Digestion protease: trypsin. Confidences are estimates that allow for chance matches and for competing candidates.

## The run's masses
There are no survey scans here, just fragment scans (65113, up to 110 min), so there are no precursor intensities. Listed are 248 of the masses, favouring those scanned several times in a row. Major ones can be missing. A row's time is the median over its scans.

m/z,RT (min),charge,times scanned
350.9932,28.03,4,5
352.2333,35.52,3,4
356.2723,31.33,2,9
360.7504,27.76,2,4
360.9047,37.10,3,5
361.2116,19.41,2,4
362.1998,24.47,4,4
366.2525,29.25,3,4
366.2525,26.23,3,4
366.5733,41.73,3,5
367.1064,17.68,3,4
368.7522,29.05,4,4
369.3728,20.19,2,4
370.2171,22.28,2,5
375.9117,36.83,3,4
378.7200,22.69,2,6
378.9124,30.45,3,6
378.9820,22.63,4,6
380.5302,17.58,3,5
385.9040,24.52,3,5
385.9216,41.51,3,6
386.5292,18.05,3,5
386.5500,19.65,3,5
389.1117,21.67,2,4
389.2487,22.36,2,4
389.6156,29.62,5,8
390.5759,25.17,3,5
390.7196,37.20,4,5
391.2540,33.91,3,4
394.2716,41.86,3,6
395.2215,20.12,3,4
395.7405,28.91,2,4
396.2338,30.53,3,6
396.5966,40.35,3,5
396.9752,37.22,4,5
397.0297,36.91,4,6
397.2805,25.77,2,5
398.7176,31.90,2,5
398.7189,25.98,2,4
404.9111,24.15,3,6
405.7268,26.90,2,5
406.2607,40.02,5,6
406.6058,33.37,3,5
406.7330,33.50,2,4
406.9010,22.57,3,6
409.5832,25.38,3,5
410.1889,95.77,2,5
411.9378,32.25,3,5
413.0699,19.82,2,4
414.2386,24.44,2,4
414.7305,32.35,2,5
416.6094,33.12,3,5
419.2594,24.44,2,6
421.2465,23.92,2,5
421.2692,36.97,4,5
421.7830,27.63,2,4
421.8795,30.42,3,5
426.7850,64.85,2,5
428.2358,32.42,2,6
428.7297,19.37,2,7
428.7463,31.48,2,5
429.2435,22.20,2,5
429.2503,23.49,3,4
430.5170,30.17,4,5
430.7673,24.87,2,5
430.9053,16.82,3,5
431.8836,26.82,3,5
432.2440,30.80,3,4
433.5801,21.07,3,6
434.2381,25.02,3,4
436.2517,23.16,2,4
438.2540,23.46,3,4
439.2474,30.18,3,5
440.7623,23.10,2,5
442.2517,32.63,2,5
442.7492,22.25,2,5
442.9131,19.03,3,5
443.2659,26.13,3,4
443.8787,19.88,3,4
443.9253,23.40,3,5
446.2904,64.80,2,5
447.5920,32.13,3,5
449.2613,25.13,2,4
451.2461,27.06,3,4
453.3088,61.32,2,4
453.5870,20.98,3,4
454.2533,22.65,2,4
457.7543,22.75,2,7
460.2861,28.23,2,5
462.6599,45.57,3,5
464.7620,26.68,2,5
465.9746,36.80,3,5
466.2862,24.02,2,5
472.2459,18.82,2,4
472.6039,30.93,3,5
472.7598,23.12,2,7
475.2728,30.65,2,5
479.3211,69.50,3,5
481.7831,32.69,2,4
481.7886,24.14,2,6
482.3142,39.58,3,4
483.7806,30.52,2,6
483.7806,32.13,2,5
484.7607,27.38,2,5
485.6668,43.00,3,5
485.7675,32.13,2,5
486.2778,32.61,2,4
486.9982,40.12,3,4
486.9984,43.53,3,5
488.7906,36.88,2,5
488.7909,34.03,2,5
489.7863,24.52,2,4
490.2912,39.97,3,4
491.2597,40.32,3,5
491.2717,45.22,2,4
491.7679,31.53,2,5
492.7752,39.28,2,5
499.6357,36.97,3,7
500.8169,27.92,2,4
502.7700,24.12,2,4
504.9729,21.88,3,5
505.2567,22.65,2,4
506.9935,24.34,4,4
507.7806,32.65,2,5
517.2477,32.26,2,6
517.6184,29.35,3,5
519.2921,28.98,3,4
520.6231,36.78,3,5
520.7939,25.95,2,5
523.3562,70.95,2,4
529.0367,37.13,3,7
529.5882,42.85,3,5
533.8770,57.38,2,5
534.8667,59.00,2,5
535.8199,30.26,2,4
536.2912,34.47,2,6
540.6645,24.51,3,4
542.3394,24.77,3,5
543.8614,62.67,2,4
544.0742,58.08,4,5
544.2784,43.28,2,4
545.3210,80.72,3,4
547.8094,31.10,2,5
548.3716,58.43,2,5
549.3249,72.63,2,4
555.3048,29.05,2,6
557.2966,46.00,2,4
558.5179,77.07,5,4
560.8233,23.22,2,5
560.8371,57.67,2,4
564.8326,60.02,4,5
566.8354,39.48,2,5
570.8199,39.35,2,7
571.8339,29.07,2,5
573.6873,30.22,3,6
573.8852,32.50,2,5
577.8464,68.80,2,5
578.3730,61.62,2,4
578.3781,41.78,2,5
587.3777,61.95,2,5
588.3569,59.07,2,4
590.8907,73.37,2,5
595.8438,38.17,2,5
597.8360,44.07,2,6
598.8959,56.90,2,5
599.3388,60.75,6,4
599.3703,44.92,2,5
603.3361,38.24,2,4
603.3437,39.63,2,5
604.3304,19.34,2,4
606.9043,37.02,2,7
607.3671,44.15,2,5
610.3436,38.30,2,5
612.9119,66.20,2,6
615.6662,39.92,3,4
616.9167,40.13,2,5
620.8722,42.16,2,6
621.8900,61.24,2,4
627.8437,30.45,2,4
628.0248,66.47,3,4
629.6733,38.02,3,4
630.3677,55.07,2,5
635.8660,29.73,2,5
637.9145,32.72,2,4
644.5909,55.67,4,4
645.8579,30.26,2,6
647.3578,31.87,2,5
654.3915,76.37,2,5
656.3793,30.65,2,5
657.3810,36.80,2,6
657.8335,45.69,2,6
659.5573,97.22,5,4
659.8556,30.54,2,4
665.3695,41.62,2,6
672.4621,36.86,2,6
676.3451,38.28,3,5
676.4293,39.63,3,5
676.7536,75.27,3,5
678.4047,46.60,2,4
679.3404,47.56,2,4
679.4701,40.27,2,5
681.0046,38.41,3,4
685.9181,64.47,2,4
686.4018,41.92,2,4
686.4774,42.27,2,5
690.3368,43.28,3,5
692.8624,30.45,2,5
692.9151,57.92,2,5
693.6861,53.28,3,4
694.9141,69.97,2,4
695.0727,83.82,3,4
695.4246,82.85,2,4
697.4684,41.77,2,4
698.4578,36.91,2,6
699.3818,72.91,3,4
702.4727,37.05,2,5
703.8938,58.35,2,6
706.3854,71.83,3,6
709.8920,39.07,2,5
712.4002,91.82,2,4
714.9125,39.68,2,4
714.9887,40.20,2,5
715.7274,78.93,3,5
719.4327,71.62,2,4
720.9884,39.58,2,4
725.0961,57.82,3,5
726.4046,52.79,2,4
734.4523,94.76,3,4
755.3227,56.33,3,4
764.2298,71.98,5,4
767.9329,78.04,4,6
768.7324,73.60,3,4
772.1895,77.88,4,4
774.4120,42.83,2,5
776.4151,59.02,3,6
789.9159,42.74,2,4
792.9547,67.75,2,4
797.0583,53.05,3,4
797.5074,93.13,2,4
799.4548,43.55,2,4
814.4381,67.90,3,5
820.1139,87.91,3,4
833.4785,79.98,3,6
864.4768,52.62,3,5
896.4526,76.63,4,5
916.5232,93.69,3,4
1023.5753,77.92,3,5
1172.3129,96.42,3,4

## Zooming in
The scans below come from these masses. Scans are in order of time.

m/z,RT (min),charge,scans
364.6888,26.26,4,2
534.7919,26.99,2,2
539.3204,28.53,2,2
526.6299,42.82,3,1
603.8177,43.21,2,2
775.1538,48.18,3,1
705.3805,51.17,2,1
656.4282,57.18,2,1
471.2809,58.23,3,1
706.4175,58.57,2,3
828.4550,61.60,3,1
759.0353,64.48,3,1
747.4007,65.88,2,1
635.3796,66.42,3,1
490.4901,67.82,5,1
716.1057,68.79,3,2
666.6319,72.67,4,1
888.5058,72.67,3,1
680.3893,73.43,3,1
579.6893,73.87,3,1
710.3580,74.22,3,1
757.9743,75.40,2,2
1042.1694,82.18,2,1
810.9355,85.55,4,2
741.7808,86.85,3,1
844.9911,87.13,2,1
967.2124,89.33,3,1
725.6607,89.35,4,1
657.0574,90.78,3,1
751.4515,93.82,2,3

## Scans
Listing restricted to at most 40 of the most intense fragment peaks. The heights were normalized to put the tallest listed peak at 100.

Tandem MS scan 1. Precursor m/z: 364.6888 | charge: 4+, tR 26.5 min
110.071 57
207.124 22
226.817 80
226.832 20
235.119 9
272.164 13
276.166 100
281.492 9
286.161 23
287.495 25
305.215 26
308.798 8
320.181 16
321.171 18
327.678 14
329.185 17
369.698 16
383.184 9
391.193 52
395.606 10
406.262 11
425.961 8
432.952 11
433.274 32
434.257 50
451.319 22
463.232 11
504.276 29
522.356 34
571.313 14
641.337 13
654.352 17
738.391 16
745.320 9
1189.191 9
ID: [+304.2071]-EHM[+15.9949]PHIDTR (0.99)
Interpreted peaks: y2+ at 276.166 | y3+ at 391.193 | y4+ at 504.276 | y5+ at 641.337 | y5++ at 321.171 | y6+ at 738.391 | y6++ at 369.698 | b1+ at 434.257 | b2+ at 571.313 | b2++ at 286.161 | b3-CH4SO+ at 654.352 | a1+ at 406.262 | internal PH-CO at 207.124 | internal PH at 235.119 | internal PHID at 463.232 | H immonium at 110.071 | tag ion at 305.215

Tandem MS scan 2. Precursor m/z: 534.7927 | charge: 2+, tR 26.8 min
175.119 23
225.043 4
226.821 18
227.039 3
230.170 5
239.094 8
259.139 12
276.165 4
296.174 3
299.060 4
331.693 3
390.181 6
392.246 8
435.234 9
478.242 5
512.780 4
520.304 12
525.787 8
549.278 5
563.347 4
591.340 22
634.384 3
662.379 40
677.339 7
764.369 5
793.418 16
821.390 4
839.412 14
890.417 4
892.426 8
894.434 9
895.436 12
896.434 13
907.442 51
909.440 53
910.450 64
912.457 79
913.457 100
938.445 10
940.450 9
ID: [+304.2071]-SQAAMTR (0.99)
Interpreted peaks: y1+ at 175.119 | y2+ at 276.165 | y4+ at 478.242 | y5+ at 549.278 | y6+ at 677.339 | b1+ at 392.246 | b2+ at 520.304 | b3+ at 591.340 | b4+ at 662.379 | b5+ at 793.418 | y2-NH3+ at 259.139 | y3-NH3+ at 390.181 | a3+ at 563.347 | a4+ at 634.384 | precursor-H2O++ at 525.787

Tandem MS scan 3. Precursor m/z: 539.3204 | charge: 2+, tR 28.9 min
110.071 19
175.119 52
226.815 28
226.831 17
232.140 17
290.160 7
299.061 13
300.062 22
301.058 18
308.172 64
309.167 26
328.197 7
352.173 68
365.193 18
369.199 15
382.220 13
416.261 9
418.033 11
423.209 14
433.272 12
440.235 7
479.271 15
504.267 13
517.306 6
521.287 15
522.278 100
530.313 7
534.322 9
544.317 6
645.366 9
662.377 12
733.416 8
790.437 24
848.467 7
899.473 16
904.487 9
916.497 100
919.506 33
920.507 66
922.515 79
ID: [+304.2071]-QTQAGLR (0.99)
Interpreted peaks: y1+ at 175.119 | y4+ at 416.261 | y5+ at 544.317 | y6+ at 645.366 | b1+ at 433.272 | b2+ at 534.322 | b3+ at 662.377 | b4+ at 733.416 | b5+ at 790.437 | y3-NH3+ at 328.197 | precursor-H2O++ at 530.313

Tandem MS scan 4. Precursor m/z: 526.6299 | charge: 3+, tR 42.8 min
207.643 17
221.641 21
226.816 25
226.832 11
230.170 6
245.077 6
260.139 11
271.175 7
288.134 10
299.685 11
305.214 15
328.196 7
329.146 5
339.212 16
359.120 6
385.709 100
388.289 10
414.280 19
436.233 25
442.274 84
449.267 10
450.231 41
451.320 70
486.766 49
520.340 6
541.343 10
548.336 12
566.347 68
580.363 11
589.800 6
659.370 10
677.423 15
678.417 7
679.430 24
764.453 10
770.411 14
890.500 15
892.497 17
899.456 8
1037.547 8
ID: [+304.2071]-HVGGDELDK[+304.2071] (0.99)
Interpreted peaks: y1+ at 451.320 | y2+ at 566.347 | y3+ at 679.430 | y7+ at 1037.547 | b1+ at 442.274 | b1++ at 221.641 | b2+ at 541.343 | b2++ at 271.175 | b3++ at 299.685 | b4++ at 328.196 | b5+ at 770.411 | b5++ at 385.709 | b6+ at 899.456 | b6++ at 450.231 | y2-H2O+ at 548.336 | a1+ at 414.280 | internal DE at 245.077 | internal VGGD at 329.146 | internal GGDE at 359.120 | tag ion at 305.214

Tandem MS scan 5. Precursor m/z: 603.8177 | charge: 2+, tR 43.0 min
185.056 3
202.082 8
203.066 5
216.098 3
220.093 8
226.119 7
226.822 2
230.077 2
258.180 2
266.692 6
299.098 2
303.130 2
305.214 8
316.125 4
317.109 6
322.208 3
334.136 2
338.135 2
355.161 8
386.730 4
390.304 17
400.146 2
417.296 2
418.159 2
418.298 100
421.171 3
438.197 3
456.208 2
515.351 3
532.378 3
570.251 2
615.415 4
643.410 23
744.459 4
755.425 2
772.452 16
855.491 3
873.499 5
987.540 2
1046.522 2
ID: [+304.2071]-LPQETNSN (0.99)
Interpreted peaks: y2+ at 220.093 | y3+ at 334.136 | b1+ at 418.298 | b2+ at 515.351 | b3+ at 643.410 | b4+ at 772.452 | b5+ at 873.499 | b6+ at 987.540 | y2-H2O+ at 202.082 | y2-NH3+ at 203.066 | y3-H2O+ at 316.125 | y3-NH3+ at 317.109 | y4-NH3+ at 418.159 | b4-NH3+ at 755.425 | b5-H2O+ at 855.491 | a1+ at 390.304 | a3+ at 615.415 | a4+ at 744.459 | internal TN at 216.098 | internal PQ at 226.119 | internal TNS at 303.130 | internal PQE at 355.161 | internal PQET at 456.208 | internal PQETN at 570.251 | tag ion at 305.214

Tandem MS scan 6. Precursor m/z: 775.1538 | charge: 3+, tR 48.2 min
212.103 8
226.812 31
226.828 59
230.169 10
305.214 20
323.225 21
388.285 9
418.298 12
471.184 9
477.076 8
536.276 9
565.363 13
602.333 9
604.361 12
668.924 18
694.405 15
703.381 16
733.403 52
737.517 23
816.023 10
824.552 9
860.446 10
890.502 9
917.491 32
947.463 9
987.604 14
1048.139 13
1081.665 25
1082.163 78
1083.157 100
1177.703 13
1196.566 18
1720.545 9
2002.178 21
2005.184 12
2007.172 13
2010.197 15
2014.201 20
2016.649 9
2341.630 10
ID: [+304.2071]-K[+304.2071]SYPIK[+304.2071]ENK[+304.2071] (0.90)
Interpreted peaks: y2+ at 565.363 | y3+ at 694.405 | y6++ at 668.924 | b1+ at 737.517 | b2+ at 824.552 | b3+ at 987.604 | tag ion at 305.214

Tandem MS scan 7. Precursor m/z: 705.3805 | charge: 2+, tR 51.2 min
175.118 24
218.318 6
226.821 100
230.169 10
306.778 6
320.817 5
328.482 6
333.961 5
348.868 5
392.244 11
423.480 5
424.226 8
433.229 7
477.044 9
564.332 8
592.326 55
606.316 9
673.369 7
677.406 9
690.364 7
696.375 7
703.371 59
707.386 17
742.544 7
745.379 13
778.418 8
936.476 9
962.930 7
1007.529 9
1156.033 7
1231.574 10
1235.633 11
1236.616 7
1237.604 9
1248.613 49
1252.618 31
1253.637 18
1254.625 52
ID: [+304.2071]-SLSDASAAIDR (0.80)
Interpreted peaks: y1+ at 175.118 | y7+ at 703.371 | b1+ at 392.244 | b4+ at 707.386 | b5+ at 778.418 | b8+ at 1007.529 | b10+ at 1235.633 | precursor-H2O++ at 696.375

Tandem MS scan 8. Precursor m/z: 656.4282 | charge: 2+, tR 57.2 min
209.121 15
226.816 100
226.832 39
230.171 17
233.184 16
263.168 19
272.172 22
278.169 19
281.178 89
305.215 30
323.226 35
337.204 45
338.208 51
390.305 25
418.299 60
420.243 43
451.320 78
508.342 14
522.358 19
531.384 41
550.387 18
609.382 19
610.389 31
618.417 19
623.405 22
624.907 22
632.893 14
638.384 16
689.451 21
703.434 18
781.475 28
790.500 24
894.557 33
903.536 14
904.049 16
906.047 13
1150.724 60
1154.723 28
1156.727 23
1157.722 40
ID: [+304.2071]-IISATAK[+304.2071] (0.99)
Interpreted peaks: y1+ at 451.320 | y2+ at 522.358 | y3+ at 623.405 | y5+ at 781.475 | y6+ at 894.557 | b1+ at 418.299 | b2+ at 531.384 | b3+ at 618.417 | b4+ at 689.451 | b5+ at 790.500 | a1+ at 390.305 | tag ion at 305.215

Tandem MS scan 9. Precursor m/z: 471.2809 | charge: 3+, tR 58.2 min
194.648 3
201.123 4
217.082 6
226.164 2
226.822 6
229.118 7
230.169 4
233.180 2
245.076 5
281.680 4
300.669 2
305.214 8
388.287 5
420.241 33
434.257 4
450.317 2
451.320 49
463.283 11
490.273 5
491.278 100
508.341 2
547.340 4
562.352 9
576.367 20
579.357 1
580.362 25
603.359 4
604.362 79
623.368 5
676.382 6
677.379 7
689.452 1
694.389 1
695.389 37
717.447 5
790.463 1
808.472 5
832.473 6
ID: [+304.2071]-DAILDEK[+304.2071] (0.99)
Interpreted peaks: y1+ at 451.320 | y1++ at 226.164 | y2+ at 580.362 | y3+ at 695.389 | y4+ at 808.472 | b1+ at 420.241 | b2+ at 491.278 | b3+ at 604.362 | b4+ at 717.447 | b5+ at 832.473 | y2-H2O+ at 562.352 | y2-H2O++ at 281.680 | y3-H2O+ at 677.379 | y4-H2O+ at 790.463 | a2+ at 463.283 | a3+ at 576.367 | a4+ at 689.452 | internal LD-CO at 201.123 | internal DE-CO at 217.082 | internal LD at 229.118 | internal DE at 245.076 | tag ion at 305.214

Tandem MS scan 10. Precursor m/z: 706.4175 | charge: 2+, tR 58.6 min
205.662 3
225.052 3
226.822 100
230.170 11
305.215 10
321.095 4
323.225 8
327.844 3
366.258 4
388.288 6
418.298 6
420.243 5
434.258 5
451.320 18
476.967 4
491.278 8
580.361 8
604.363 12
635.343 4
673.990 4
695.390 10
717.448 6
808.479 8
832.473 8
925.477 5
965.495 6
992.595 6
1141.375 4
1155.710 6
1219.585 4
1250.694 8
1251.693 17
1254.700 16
Same neutral mass as scan 9, at another charge and at about the same time. Recurring here: that scan's b2+, b3+, b4+, b5+, y1+, y2+, y3+ and y4+.
ID: [+304.2071]-DAILDEK[+304.2071] (0.99)
Interpreted peaks: y1+ at 451.320 | y2+ at 580.361 | y3+ at 695.390 | y4+ at 808.479 | y6+ at 992.595 | b1+ at 420.243 | b2+ at 491.278 | b3+ at 604.363 | b4+ at 717.448 | b5+ at 832.473 | tag ion at 305.215

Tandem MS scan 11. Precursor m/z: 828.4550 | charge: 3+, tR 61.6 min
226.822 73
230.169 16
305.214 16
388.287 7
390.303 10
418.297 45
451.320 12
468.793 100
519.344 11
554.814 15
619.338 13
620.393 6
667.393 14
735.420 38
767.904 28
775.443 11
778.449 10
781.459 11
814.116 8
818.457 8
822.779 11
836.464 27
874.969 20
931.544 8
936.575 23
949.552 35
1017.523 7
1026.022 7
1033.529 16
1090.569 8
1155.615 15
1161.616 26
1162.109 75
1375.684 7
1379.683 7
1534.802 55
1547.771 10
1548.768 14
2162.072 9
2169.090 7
ID: [+304.2071]-LTTDTLPAEEGDLRSEK[+304.2071] (0.99)
Interpreted peaks: y1+ at 451.320 | y3+ at 667.393 | y5+ at 936.575 | y5++ at 468.793 | y7++ at 554.814 | y8++ at 619.338 | y11+ at 1534.802 | y11++ at 767.904 | y13++ at 874.969 | y16++ at 1033.529 | b1+ at 418.297 | b2+ at 519.344 | b3+ at 620.393 | b4+ at 735.420 | b5+ at 836.464 | b6+ at 949.552 | b12+ at 1547.771 | b5-H2O+ at 818.457 | b6-H2O+ at 931.544 | a1+ at 390.303 | precursor-NH3+++ at 822.779 | tag ion at 305.214 | b12+ isotope at 1548.768

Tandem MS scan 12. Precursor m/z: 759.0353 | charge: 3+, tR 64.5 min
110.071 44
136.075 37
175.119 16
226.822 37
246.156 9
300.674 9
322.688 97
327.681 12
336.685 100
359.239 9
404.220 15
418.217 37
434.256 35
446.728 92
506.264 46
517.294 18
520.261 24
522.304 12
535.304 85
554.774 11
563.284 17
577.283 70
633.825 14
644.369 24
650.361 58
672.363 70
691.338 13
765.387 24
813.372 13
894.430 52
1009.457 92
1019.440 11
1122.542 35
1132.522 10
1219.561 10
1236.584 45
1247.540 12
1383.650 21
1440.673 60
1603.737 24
ID: [+304.2071]-ETHYGFNIDEDQYLAR (0.99)
Interpreted peaks: y1+ at 175.119 | y2+ at 246.156 | y3+ at 359.239 | y4+ at 522.304 | y5+ at 650.361 | y6+ at 765.387 | y7+ at 894.430 | y8+ at 1009.457 | y9+ at 1122.542 | y10+ at 1236.584 | y11+ at 1383.650 | y12+ at 1440.673 | y13+ at 1603.737 | b1+ at 434.256 | b2+ at 535.304 | b3+ at 672.363 | b3++ at 336.685 | b4++ at 418.217 | b5++ at 446.728 | b6++ at 520.261 | b7++ at 577.283 | b8++ at 633.825 | b9++ at 691.338 | b11++ at 813.372 | y10-NH3+ at 1219.561 | b2-H2O+ at 517.294 | b3-H2O++ at 327.681 | a3+ at 644.369 | H immonium at 110.071 | Y immonium at 136.075

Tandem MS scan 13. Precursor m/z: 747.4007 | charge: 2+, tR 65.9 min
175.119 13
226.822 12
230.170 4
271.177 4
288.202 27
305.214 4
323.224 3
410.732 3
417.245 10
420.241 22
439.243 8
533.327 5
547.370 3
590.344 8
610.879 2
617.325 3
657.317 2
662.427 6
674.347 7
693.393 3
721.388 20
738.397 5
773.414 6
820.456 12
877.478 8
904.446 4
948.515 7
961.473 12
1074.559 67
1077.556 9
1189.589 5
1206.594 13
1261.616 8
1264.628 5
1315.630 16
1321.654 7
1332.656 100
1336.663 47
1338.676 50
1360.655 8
ID: [+304.2071]-DLGMVGAEELR (0.99)
Interpreted peaks: y1+ at 175.119 | y2+ at 288.202 | y3+ at 417.245 | y5+ at 617.325 | y6+ at 674.347 | y7+ at 773.414 | y9+ at 961.473 | y10+ at 1074.559 | b1+ at 420.241 | b2+ at 533.327 | b3+ at 590.344 | b4+ at 721.388 | b5+ at 820.456 | b6+ at 877.478 | b7+ at 948.515 | b8+ at 1077.556 | b9+ at 1206.594 | y2-NH3+ at 271.177 | y6-NH3+ at 657.317 | a4+ at 693.393 | precursor-H2O++ at 738.397 | tag ion at 305.214

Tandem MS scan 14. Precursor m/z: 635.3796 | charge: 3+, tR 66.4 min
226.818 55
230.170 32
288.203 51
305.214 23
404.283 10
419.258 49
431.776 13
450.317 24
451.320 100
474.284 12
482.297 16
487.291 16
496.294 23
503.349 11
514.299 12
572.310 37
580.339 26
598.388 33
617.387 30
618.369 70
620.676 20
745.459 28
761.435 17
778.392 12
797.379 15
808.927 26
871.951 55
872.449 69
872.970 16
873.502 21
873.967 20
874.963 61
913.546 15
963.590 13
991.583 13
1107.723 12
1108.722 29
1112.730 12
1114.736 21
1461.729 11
ID: [+304.2071]-RGIASTTPAFFK[+304.2071] (0.90)
Interpreted peaks: y1+ at 451.320 | y2+ at 598.388 | y3+ at 745.459 | y5+ at 913.546 | b7+ at 991.583 | b7++ at 496.294 | b9++ at 580.339 | b6-NH3+ at 873.502 | b7-H2O++ at 487.291 | a7+ at 963.590 | tag ion at 305.214

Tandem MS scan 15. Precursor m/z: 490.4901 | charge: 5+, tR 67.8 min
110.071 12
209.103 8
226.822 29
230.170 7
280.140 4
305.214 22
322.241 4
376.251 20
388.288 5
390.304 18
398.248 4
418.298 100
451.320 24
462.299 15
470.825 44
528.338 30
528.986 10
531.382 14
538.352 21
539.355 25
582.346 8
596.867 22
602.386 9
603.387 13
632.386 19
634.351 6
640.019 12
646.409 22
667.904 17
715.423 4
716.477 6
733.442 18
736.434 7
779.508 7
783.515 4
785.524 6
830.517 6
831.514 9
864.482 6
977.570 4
ID: [+304.2071]-IIDSMIHAAHN[+0.9840]GK[+304.2071]K[+304.2071] (0.99)
Interpreted peaks: y1+ at 451.320 | y3++ at 470.825 | y4++ at 528.338 | y5++ at 596.867 | y5+++ at 398.248 | y6++ at 632.386 | y7++ at 667.904 | y8++ at 736.434 | y9+++ at 528.986 | y12+++ at 640.019 | b1+ at 418.298 | b2+ at 531.382 | b3+ at 646.409 | b4+ at 733.442 | b5+ at 864.482 | b6+ at 977.570 | a1+ at 390.304 | internal HA at 209.103 | internal HAA at 280.140 | H immonium at 110.071 | tag ion at 305.214

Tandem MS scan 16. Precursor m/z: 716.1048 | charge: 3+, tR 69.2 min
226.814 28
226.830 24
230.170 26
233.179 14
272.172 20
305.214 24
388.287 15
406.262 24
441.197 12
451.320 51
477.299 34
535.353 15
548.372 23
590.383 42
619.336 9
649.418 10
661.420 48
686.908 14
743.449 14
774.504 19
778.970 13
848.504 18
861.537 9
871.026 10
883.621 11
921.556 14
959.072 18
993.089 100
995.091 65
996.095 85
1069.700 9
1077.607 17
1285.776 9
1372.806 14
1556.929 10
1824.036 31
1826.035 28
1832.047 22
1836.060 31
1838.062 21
ID: [+304.2071]-TAIALSSEWK[+304.2071]K[+304.2071] (0.99)
Interpreted peaks: y1+ at 451.320 | y2+ at 883.621 | y3+ at 1069.700 | y3++ at 535.353 | y5+ at 1285.776 | y6+ at 1372.806 | y6++ at 686.908 | y7++ at 743.449 | y8+ at 1556.929 | y8++ at 778.970 | y10++ at 871.026 | b1+ at 406.262 | b2+ at 477.299 | b3+ at 590.383 | b4+ at 661.420 | b5+ at 774.504 | b6+ at 861.537 | b8+ at 1077.607 | b10++ at 848.504 | tag ion at 305.214

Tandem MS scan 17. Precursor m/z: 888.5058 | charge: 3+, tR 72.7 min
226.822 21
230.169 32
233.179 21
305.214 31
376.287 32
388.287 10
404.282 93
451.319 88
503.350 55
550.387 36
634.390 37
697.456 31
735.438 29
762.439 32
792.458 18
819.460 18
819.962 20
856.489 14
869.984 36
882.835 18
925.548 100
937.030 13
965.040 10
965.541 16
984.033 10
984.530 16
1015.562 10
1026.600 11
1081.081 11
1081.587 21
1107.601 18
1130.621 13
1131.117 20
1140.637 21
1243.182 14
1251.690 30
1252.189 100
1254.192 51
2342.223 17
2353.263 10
ID: [+304.2071]-VVMTGPSK[+304.2071]DNTPMFVK[+304.2071] (0.99)
Interpreted peaks: y1+ at 451.319 | y2+ at 550.387 | y3+ at 697.456 | y5+ at 925.548 | y6+ at 1026.600 | y7+ at 1140.637 | y12++ at 965.040 | y13++ at 1015.562 | y14++ at 1081.081 | y15++ at 1130.621 | b1+ at 404.282 | b2+ at 503.350 | b3+ at 634.390 | b4+ at 735.438 | b5+ at 792.458 | b9++ at 762.439 | b10++ at 819.460 | b11++ at 869.984 | b13++ at 984.033 | a1+ at 376.287 | precursor-NH3+++ at 882.835 | tag ion at 305.214 | b10++ isotope at 819.962 | y12++ isotope at 965.541 | b13++ isotope at 984.530 | y14++ isotope at 1081.587 | y15++ isotope at 1131.117

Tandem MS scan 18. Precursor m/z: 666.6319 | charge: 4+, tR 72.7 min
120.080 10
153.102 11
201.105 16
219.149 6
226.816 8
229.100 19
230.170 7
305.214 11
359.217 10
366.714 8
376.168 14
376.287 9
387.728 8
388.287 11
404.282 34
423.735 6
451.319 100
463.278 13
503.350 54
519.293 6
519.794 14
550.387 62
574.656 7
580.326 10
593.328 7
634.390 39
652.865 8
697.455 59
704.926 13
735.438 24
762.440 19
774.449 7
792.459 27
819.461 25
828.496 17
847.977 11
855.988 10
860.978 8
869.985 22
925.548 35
The same neutral mass as scan 17, at another charge and at about the same time. The peaks in common include that scan's b5+, b9++, b10++, b11++, y1+, y2+, y3+ and y5+.
ID: [+304.2071]-VVMTGPSK[+304.2071]DNTPMFVK[+304.2071] (0.99)
Interpreted peaks: y1+ at 451.319 | y2+ at 550.387 | y3+ at 697.455 | y4+ at 828.496 | y5+ at 925.548 | y5++ at 463.278 | b1+ at 404.282 | b2+ at 503.350 | b3+ at 634.390 | b4+ at 735.438 | b5+ at 792.459 | b8++ at 704.926 | b9++ at 762.440 | b10++ at 819.461 | b11++ at 869.985 | b5-H2O+ at 774.449 | b11-H2O++ at 860.978 | a1+ at 376.287 | internal PM-CO at 201.105 | internal PM at 229.100 | internal PMF at 376.168 | F immonium at 120.080 | tag ion at 305.214

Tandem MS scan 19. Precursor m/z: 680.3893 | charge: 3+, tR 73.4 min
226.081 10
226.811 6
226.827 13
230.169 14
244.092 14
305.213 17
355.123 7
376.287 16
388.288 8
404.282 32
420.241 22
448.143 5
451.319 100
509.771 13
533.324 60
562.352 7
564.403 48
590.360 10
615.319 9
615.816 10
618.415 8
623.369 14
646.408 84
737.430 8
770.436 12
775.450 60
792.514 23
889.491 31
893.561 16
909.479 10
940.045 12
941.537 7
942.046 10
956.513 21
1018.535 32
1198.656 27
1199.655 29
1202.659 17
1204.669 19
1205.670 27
ID: [+304.2071]-DLIENEQTLDLK[+304.2071] (0.99)
Interpreted peaks: y1+ at 451.319 | y2+ at 564.403 | y4+ at 792.514 | y5+ at 893.561 | b1+ at 420.241 | b2+ at 533.324 | b3+ at 646.408 | b4+ at 775.450 | b5+ at 889.491 | b6+ at 1018.535 | a3+ at 618.415 | internal EN-H2O at 226.081 | internal EN at 244.092 | tag ion at 305.213

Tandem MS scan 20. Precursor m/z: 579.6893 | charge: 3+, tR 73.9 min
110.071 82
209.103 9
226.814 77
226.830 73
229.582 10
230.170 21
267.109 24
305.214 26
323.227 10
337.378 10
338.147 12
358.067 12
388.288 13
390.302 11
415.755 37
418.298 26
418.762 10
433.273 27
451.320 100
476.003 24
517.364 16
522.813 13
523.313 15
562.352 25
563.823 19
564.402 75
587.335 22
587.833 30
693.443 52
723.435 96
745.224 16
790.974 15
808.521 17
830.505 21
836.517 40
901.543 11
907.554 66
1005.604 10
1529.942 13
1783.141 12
ID: [+304.2071]-ITFGIAHELK[+304.2071] (0.99)
Interpreted peaks: y1+ at 451.320 | y2+ at 564.402 | y3+ at 693.443 | y4+ at 830.505 | y4++ at 415.755 | y5+ at 901.543 | b1+ at 418.298 | b4+ at 723.435 | b5+ at 836.517 | b6+ at 907.554 | b7++ at 522.813 | b8++ at 587.335 | a1+ at 390.302 | a5+ at 808.521 | internal AH at 209.103 | internal HE at 267.109 | internal AHE at 338.147 | H immonium at 110.071 | tag ion at 305.214 | b7++ isotope at 523.313 | b8++ isotope at 587.833

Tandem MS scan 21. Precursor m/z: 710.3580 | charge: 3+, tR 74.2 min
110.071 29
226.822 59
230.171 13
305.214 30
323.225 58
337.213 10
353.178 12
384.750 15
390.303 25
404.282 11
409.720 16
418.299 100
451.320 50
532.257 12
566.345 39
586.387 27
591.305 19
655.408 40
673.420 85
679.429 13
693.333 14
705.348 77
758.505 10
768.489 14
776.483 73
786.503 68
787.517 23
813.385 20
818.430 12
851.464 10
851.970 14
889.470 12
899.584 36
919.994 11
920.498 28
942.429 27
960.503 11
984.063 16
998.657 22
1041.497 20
ID: [+304.2071]-N[+0.9840]GNNLAAQVEFETFNR (0.80); else [+304.2071]-NGN[+0.9840]NLAAQVEFETFNR (0.15)
Interpreted peaks (top candidate): y6+ at 813.385 | y7+ at 942.429 | y8+ at 1041.497 | b3+ at 591.305 | b4+ at 705.348 | b5+ at 818.430 | b6+ at 889.470 | b7+ at 960.503 | tag ion at 305.214

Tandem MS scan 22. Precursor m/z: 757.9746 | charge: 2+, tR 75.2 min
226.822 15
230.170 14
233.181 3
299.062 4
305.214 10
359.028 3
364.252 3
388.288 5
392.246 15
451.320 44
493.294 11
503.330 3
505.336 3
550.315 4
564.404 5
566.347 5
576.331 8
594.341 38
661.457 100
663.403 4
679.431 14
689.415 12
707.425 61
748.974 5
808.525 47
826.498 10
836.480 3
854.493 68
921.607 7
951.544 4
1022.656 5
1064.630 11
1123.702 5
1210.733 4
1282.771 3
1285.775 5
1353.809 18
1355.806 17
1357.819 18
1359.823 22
ID: [+304.2071]-STTIFPIK[+304.2071] (0.99)
Interpreted peaks: y1+ at 451.320 | y2+ at 564.404 | y3+ at 661.457 | y4+ at 808.525 | y5+ at 921.607 | y6+ at 1022.656 | y7+ at 1123.702 | b1+ at 392.246 | b2+ at 493.294 | b3+ at 594.341 | b4+ at 707.425 | b5+ at 854.493 | b6+ at 951.544 | b7+ at 1064.630 | b3-H2O+ at 576.331 | b4-H2O+ at 689.415 | b5-H2O+ at 836.480 | a1+ at 364.252 | a3+ at 566.347 | a4+ at 679.431 | a5+ at 826.498 | precursor-H2O++ at 748.974 | tag ion at 305.214

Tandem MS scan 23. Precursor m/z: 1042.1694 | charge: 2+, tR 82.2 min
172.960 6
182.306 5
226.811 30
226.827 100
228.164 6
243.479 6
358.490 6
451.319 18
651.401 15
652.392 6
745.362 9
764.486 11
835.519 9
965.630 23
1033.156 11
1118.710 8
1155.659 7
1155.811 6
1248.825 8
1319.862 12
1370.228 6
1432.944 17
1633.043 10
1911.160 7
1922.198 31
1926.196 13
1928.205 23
ID: [+304.2071]-LK[+304.2071]DGLLAIAEK[+304.2071] (0.99)
Interpreted peaks: y1+ at 451.319 | y3+ at 651.401 | y4+ at 764.486 | y5+ at 835.519 | y8+ at 1118.710 | b3+ at 965.630 | b6+ at 1248.825 | b7+ at 1319.862 | b8+ at 1432.944 | b10+ at 1633.043 | precursor-H2O++ at 1033.156

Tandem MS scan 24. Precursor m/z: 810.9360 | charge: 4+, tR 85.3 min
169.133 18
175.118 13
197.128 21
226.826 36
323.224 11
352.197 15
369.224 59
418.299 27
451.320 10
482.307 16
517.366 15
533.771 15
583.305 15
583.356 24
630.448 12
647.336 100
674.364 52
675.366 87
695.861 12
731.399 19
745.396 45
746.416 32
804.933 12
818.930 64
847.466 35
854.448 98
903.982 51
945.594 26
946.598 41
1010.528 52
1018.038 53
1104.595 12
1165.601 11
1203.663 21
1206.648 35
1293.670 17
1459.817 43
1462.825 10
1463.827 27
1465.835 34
ID: [+304.2071]-Q[-17.0265]AFHSAHVQPVFAVLDPVYTYTLPPR (0.65)
Interpreted peaks: y1+ at 175.118 | y3+ at 369.224 | y4+ at 482.307 | y5+ at 583.356 | y6+ at 746.416 | y7+ at 847.466 | y8+ at 1010.528 | y10+ at 1206.648 | b7++ at 533.771 | b8+ at 1165.601 | b8++ at 583.305 | b9+ at 1293.670 | b9++ at 647.336 | b10++ at 695.861 | b11++ at 745.396 | b12++ at 818.930 | b13++ at 854.448 | b14++ at 903.982 | b16++ at 1018.038 | y3-NH3+ at 352.197 | internal PV-CO at 169.133 | internal PV at 197.128

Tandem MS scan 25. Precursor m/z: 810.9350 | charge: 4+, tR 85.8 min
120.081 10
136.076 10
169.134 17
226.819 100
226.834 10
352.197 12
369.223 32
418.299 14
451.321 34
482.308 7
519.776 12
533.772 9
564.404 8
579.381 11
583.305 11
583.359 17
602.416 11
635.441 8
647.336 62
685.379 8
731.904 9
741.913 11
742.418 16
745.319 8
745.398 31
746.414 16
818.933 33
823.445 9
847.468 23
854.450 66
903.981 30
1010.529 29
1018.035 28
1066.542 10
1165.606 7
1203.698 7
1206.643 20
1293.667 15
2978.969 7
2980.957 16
ID: [+304.2071]-Q[-17.0265]AFHSAHVQPVFAVLDPVYTYTLPPR (0.65)
Interpreted peaks: y3+ at 369.223 | y4+ at 482.308 | y5+ at 583.359 | y6+ at 746.414 | y7+ at 847.468 | y8+ at 1010.529 | y10+ at 1206.643 | b7+ at 1066.542 | b7++ at 533.772 | b8+ at 1165.606 | b8++ at 583.305 | b9+ at 1293.667 | b9++ at 647.336 | b11++ at 745.398 | b12++ at 818.933 | b13++ at 854.450 | b14++ at 903.981 | b16++ at 1018.035 | y3-NH3+ at 352.197 | F immonium at 120.081 | Y immonium at 136.076

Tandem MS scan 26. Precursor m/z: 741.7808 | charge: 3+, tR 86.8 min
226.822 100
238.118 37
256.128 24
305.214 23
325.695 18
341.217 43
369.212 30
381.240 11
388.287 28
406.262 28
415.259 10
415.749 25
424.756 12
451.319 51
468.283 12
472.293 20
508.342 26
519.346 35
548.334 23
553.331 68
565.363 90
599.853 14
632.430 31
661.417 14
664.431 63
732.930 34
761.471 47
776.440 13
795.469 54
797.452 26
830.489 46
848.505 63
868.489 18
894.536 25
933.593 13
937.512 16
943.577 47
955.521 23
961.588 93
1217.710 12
ID: [+304.2071]-TIIESLPTGIVMVNK[+304.2071] (0.99)
Interpreted peaks: y1+ at 451.319 | y2+ at 565.363 | y3+ at 664.431 | y4+ at 795.469 | y5+ at 894.536 | b1+ at 406.262 | b2+ at 519.346 | b3+ at 632.430 | b4+ at 761.471 | b5+ at 848.505 | b6+ at 961.588 | y2-NH3+ at 548.334 | b5-H2O+ at 830.489 | b6-H2O+ at 943.577 | a6+ at 933.593 | internal PTG-H2O at 238.118 | internal PTG at 256.128 | internal LPTG at 369.212 | internal PTGIV at 468.283 | tag ion at 305.214

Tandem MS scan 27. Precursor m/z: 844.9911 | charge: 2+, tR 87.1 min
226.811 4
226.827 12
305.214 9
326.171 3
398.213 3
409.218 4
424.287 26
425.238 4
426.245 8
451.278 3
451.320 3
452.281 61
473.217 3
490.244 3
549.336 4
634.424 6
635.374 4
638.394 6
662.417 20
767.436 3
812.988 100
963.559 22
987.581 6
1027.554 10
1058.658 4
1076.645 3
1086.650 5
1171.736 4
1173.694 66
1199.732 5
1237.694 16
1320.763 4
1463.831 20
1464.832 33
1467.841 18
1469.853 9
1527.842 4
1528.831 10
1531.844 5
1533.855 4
ID: [+304.2071]-FPLPVEVIPM[+15.9949]AR (0.99)
Interpreted peaks: y4+ at 490.244 | y9+ at 1027.554 | y11+ at 1237.694 | b1+ at 452.281 | b2+ at 549.336 | b3+ at 662.417 | b6+ at 987.581 | b7+ at 1086.650 | b8+ at 1199.732 | y4-CH4SO+ at 426.245 | y4-NH3+ at 473.217 | y6-CH4SO+ at 638.394 | y7-CH4SO+ at 767.436 | y9-CH4SO+ at 963.559 | y10-CH4SO+ at 1076.645 | y11-CH4SO+ at 1173.694 | a1+ at 424.287 | a3+ at 634.424 | a7+ at 1058.658 | a8+ at 1171.736 | precursor-CH4SO++ at 812.988 | internal PVE at 326.171 | internal PVEV at 425.238 | internal PLPVEV at 635.374 | tag ion at 305.214

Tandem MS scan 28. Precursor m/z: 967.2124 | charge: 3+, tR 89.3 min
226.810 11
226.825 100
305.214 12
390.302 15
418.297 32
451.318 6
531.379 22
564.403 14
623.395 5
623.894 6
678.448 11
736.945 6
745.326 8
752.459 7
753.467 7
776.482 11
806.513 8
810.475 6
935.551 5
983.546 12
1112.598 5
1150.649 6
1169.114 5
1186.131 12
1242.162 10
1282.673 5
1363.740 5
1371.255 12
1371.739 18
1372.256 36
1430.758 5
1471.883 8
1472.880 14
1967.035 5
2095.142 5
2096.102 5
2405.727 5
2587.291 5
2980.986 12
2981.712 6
ID: [+304.2071]-ILFQETGGMFPELVTRPDLK[+304.2071] (0.99)
Interpreted peaks: y1+ at 451.318 | y2+ at 564.403 | y4+ at 776.482 | y8++ at 623.395 | y10+ at 1471.883 | b1+ at 418.297 | b2+ at 531.379 | b3+ at 678.448 | b4+ at 806.513 | b5+ at 935.551 | b8+ at 1150.649 | a1+ at 390.302 | tag ion at 305.214 | y8++ isotope at 623.894 | y10+ isotope at 1472.880

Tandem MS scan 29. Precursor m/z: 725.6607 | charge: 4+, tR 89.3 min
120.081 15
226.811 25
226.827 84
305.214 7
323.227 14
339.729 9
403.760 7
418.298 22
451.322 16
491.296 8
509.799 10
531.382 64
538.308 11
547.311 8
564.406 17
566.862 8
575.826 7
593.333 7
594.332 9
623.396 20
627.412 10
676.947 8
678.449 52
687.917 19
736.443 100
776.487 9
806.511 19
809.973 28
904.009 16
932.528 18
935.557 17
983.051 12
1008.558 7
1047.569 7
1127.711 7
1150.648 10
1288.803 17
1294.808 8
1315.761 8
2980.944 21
The same neutral mass as scan 28, in a different charge state and at about the same time. Recurring here: that scan's b3+, b4+, b5+, b8+, y1+, y2+, y4+ and y8++.
ID: [+304.2071]-ILFQETGGMFPELVTRPDLK[+304.2071] (0.99)
Interpreted peaks: y1+ at 451.322 | y2+ at 564.406 | y4+ at 776.487 | y7++ at 566.862 | y8++ at 623.396 | y9++ at 687.917 | y10++ at 736.443 | y10+++ at 491.296 | y11++ at 809.973 | y13++ at 904.009 | y14++ at 932.528 | y15++ at 983.051 | y16++ at 1047.569 | b1+ at 418.298 | b2+ at 531.382 | b3+ at 678.449 | b4+ at 806.511 | b5+ at 935.557 | b8+ at 1150.648 | F immonium at 120.081 | tag ion at 305.214

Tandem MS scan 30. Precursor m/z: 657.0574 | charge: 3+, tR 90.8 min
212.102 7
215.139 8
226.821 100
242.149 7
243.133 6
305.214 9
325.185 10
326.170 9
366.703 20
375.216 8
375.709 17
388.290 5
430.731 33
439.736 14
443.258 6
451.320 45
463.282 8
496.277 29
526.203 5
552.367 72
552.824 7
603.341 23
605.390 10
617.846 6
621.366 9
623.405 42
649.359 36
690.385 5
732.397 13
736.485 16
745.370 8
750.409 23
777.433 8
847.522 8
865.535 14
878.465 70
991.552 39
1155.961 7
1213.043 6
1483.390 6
ID: [+304.2071]-TGWTQLIELATK[+304.2071] (0.99)
Interpreted peaks: y1+ at 451.320 | y2+ at 552.367 | y3+ at 623.405 | y4+ at 736.485 | y5+ at 865.535 | b2+ at 463.282 | b3+ at 649.359 | b4+ at 750.409 | b5+ at 878.465 | b6+ at 991.552 | y3-H2O+ at 605.390 | y5-H2O+ at 847.522 | b4-H2O+ at 732.397 | a3+ at 621.366 | internal IE-CO at 215.139 | internal QL at 242.149 | internal IE at 243.133 | tag ion at 305.214

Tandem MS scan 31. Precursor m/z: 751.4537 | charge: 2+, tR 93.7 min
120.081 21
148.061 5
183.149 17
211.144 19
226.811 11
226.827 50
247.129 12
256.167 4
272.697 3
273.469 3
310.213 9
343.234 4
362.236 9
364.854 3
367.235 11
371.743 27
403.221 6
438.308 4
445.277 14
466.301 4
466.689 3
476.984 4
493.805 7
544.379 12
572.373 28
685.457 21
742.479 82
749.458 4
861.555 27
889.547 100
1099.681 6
ID: [+304.2071]-GPLIGFPIVGVE (0.99)
Interpreted peaks: y1+ at 148.061 | y2+ at 247.129 | y4+ at 403.221 | b1+ at 362.236 | b3+ at 572.373 | b4+ at 685.457 | b5+ at 742.479 | b6+ at 889.547 | b8+ at 1099.681 | a3+ at 544.379 | a6+ at 861.555 | internal PL-CO at 183.149 | internal PL at 211.144 | internal VGV at 256.167 | internal PIV at 310.213 | internal PIVG at 367.235 | internal PIVGV at 466.301 | F immonium at 120.081

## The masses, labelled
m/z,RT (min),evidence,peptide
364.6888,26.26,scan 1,[+304.2071]-EHM[+15.9949]PHIDTR
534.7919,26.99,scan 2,[+304.2071]-SQAAMTR
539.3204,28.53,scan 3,[+304.2071]-QTQAGLR
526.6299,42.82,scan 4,[+304.2071]-HVGGDELDK[+304.2071]
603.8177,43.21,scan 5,[+304.2071]-LPQETNSN
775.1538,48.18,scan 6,[+304.2071]-K[+304.2071]SYPIK[+304.2071]ENK[+304.2071]
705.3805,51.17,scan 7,[+304.2071]-SLSDASAAIDR (uncertain)
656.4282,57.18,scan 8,[+304.2071]-IISATAK[+304.2071]
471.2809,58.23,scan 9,[+304.2071]-DAILDEK[+304.2071]
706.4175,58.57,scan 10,[+304.2071]-DAILDEK[+304.2071]
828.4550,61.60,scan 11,[+304.2071]-LTTDTLPAEEGDLRSEK[+304.2071]
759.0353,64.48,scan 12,[+304.2071]-ETHYGFNIDEDQYLAR
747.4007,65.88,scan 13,[+304.2071]-DLGMVGAEELR
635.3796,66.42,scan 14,[+304.2071]-RGIASTTPAFFK[+304.2071]
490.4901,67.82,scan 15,[+304.2071]-IIDSMIHAAHN[+0.9840]GK[+304.2071]K[+304.2071]
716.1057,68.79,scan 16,[+304.2071]-TAIALSSEWK[+304.2071]K[+304.2071]
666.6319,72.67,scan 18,[+304.2071]-VVMTGPSK[+304.2071]DNTPMFVK[+304.2071]
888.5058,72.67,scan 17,[+304.2071]-VVMTGPSK[+304.2071]DNTPMFVK[+304.2071]
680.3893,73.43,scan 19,[+304.2071]-DLIENEQTLDLK[+304.2071]
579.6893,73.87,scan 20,[+304.2071]-ITFGIAHELK[+304.2071]
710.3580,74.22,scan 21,[+304.2071]-N[+0.9840]GNNLAAQVEFETFNR (site uncertain)
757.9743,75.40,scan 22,[+304.2071]-STTIFPIK[+304.2071]
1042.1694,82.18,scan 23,[+304.2071]-LK[+304.2071]DGLLAIAEK[+304.2071]
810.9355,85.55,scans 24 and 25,[+304.2071]-Q[-17.0265]AFHSAHVQPVFAVLDPVYTYTLPPR (uncertain)
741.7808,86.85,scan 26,[+304.2071]-TIIESLPTGIVMVNK[+304.2071]
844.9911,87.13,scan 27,[+304.2071]-FPLPVEVIPM[+15.9949]AR
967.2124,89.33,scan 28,[+304.2071]-ILFQETGGMFPELVTRPDLK[+304.2071]
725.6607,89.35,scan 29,[+304.2071]-ILFQETGGMFPELVTRPDLK[+304.2071]
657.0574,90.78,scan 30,[+304.2071]-TGWTQLIELATK[+304.2071]
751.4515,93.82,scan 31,[+304.2071]-GPLIGFPIVGVE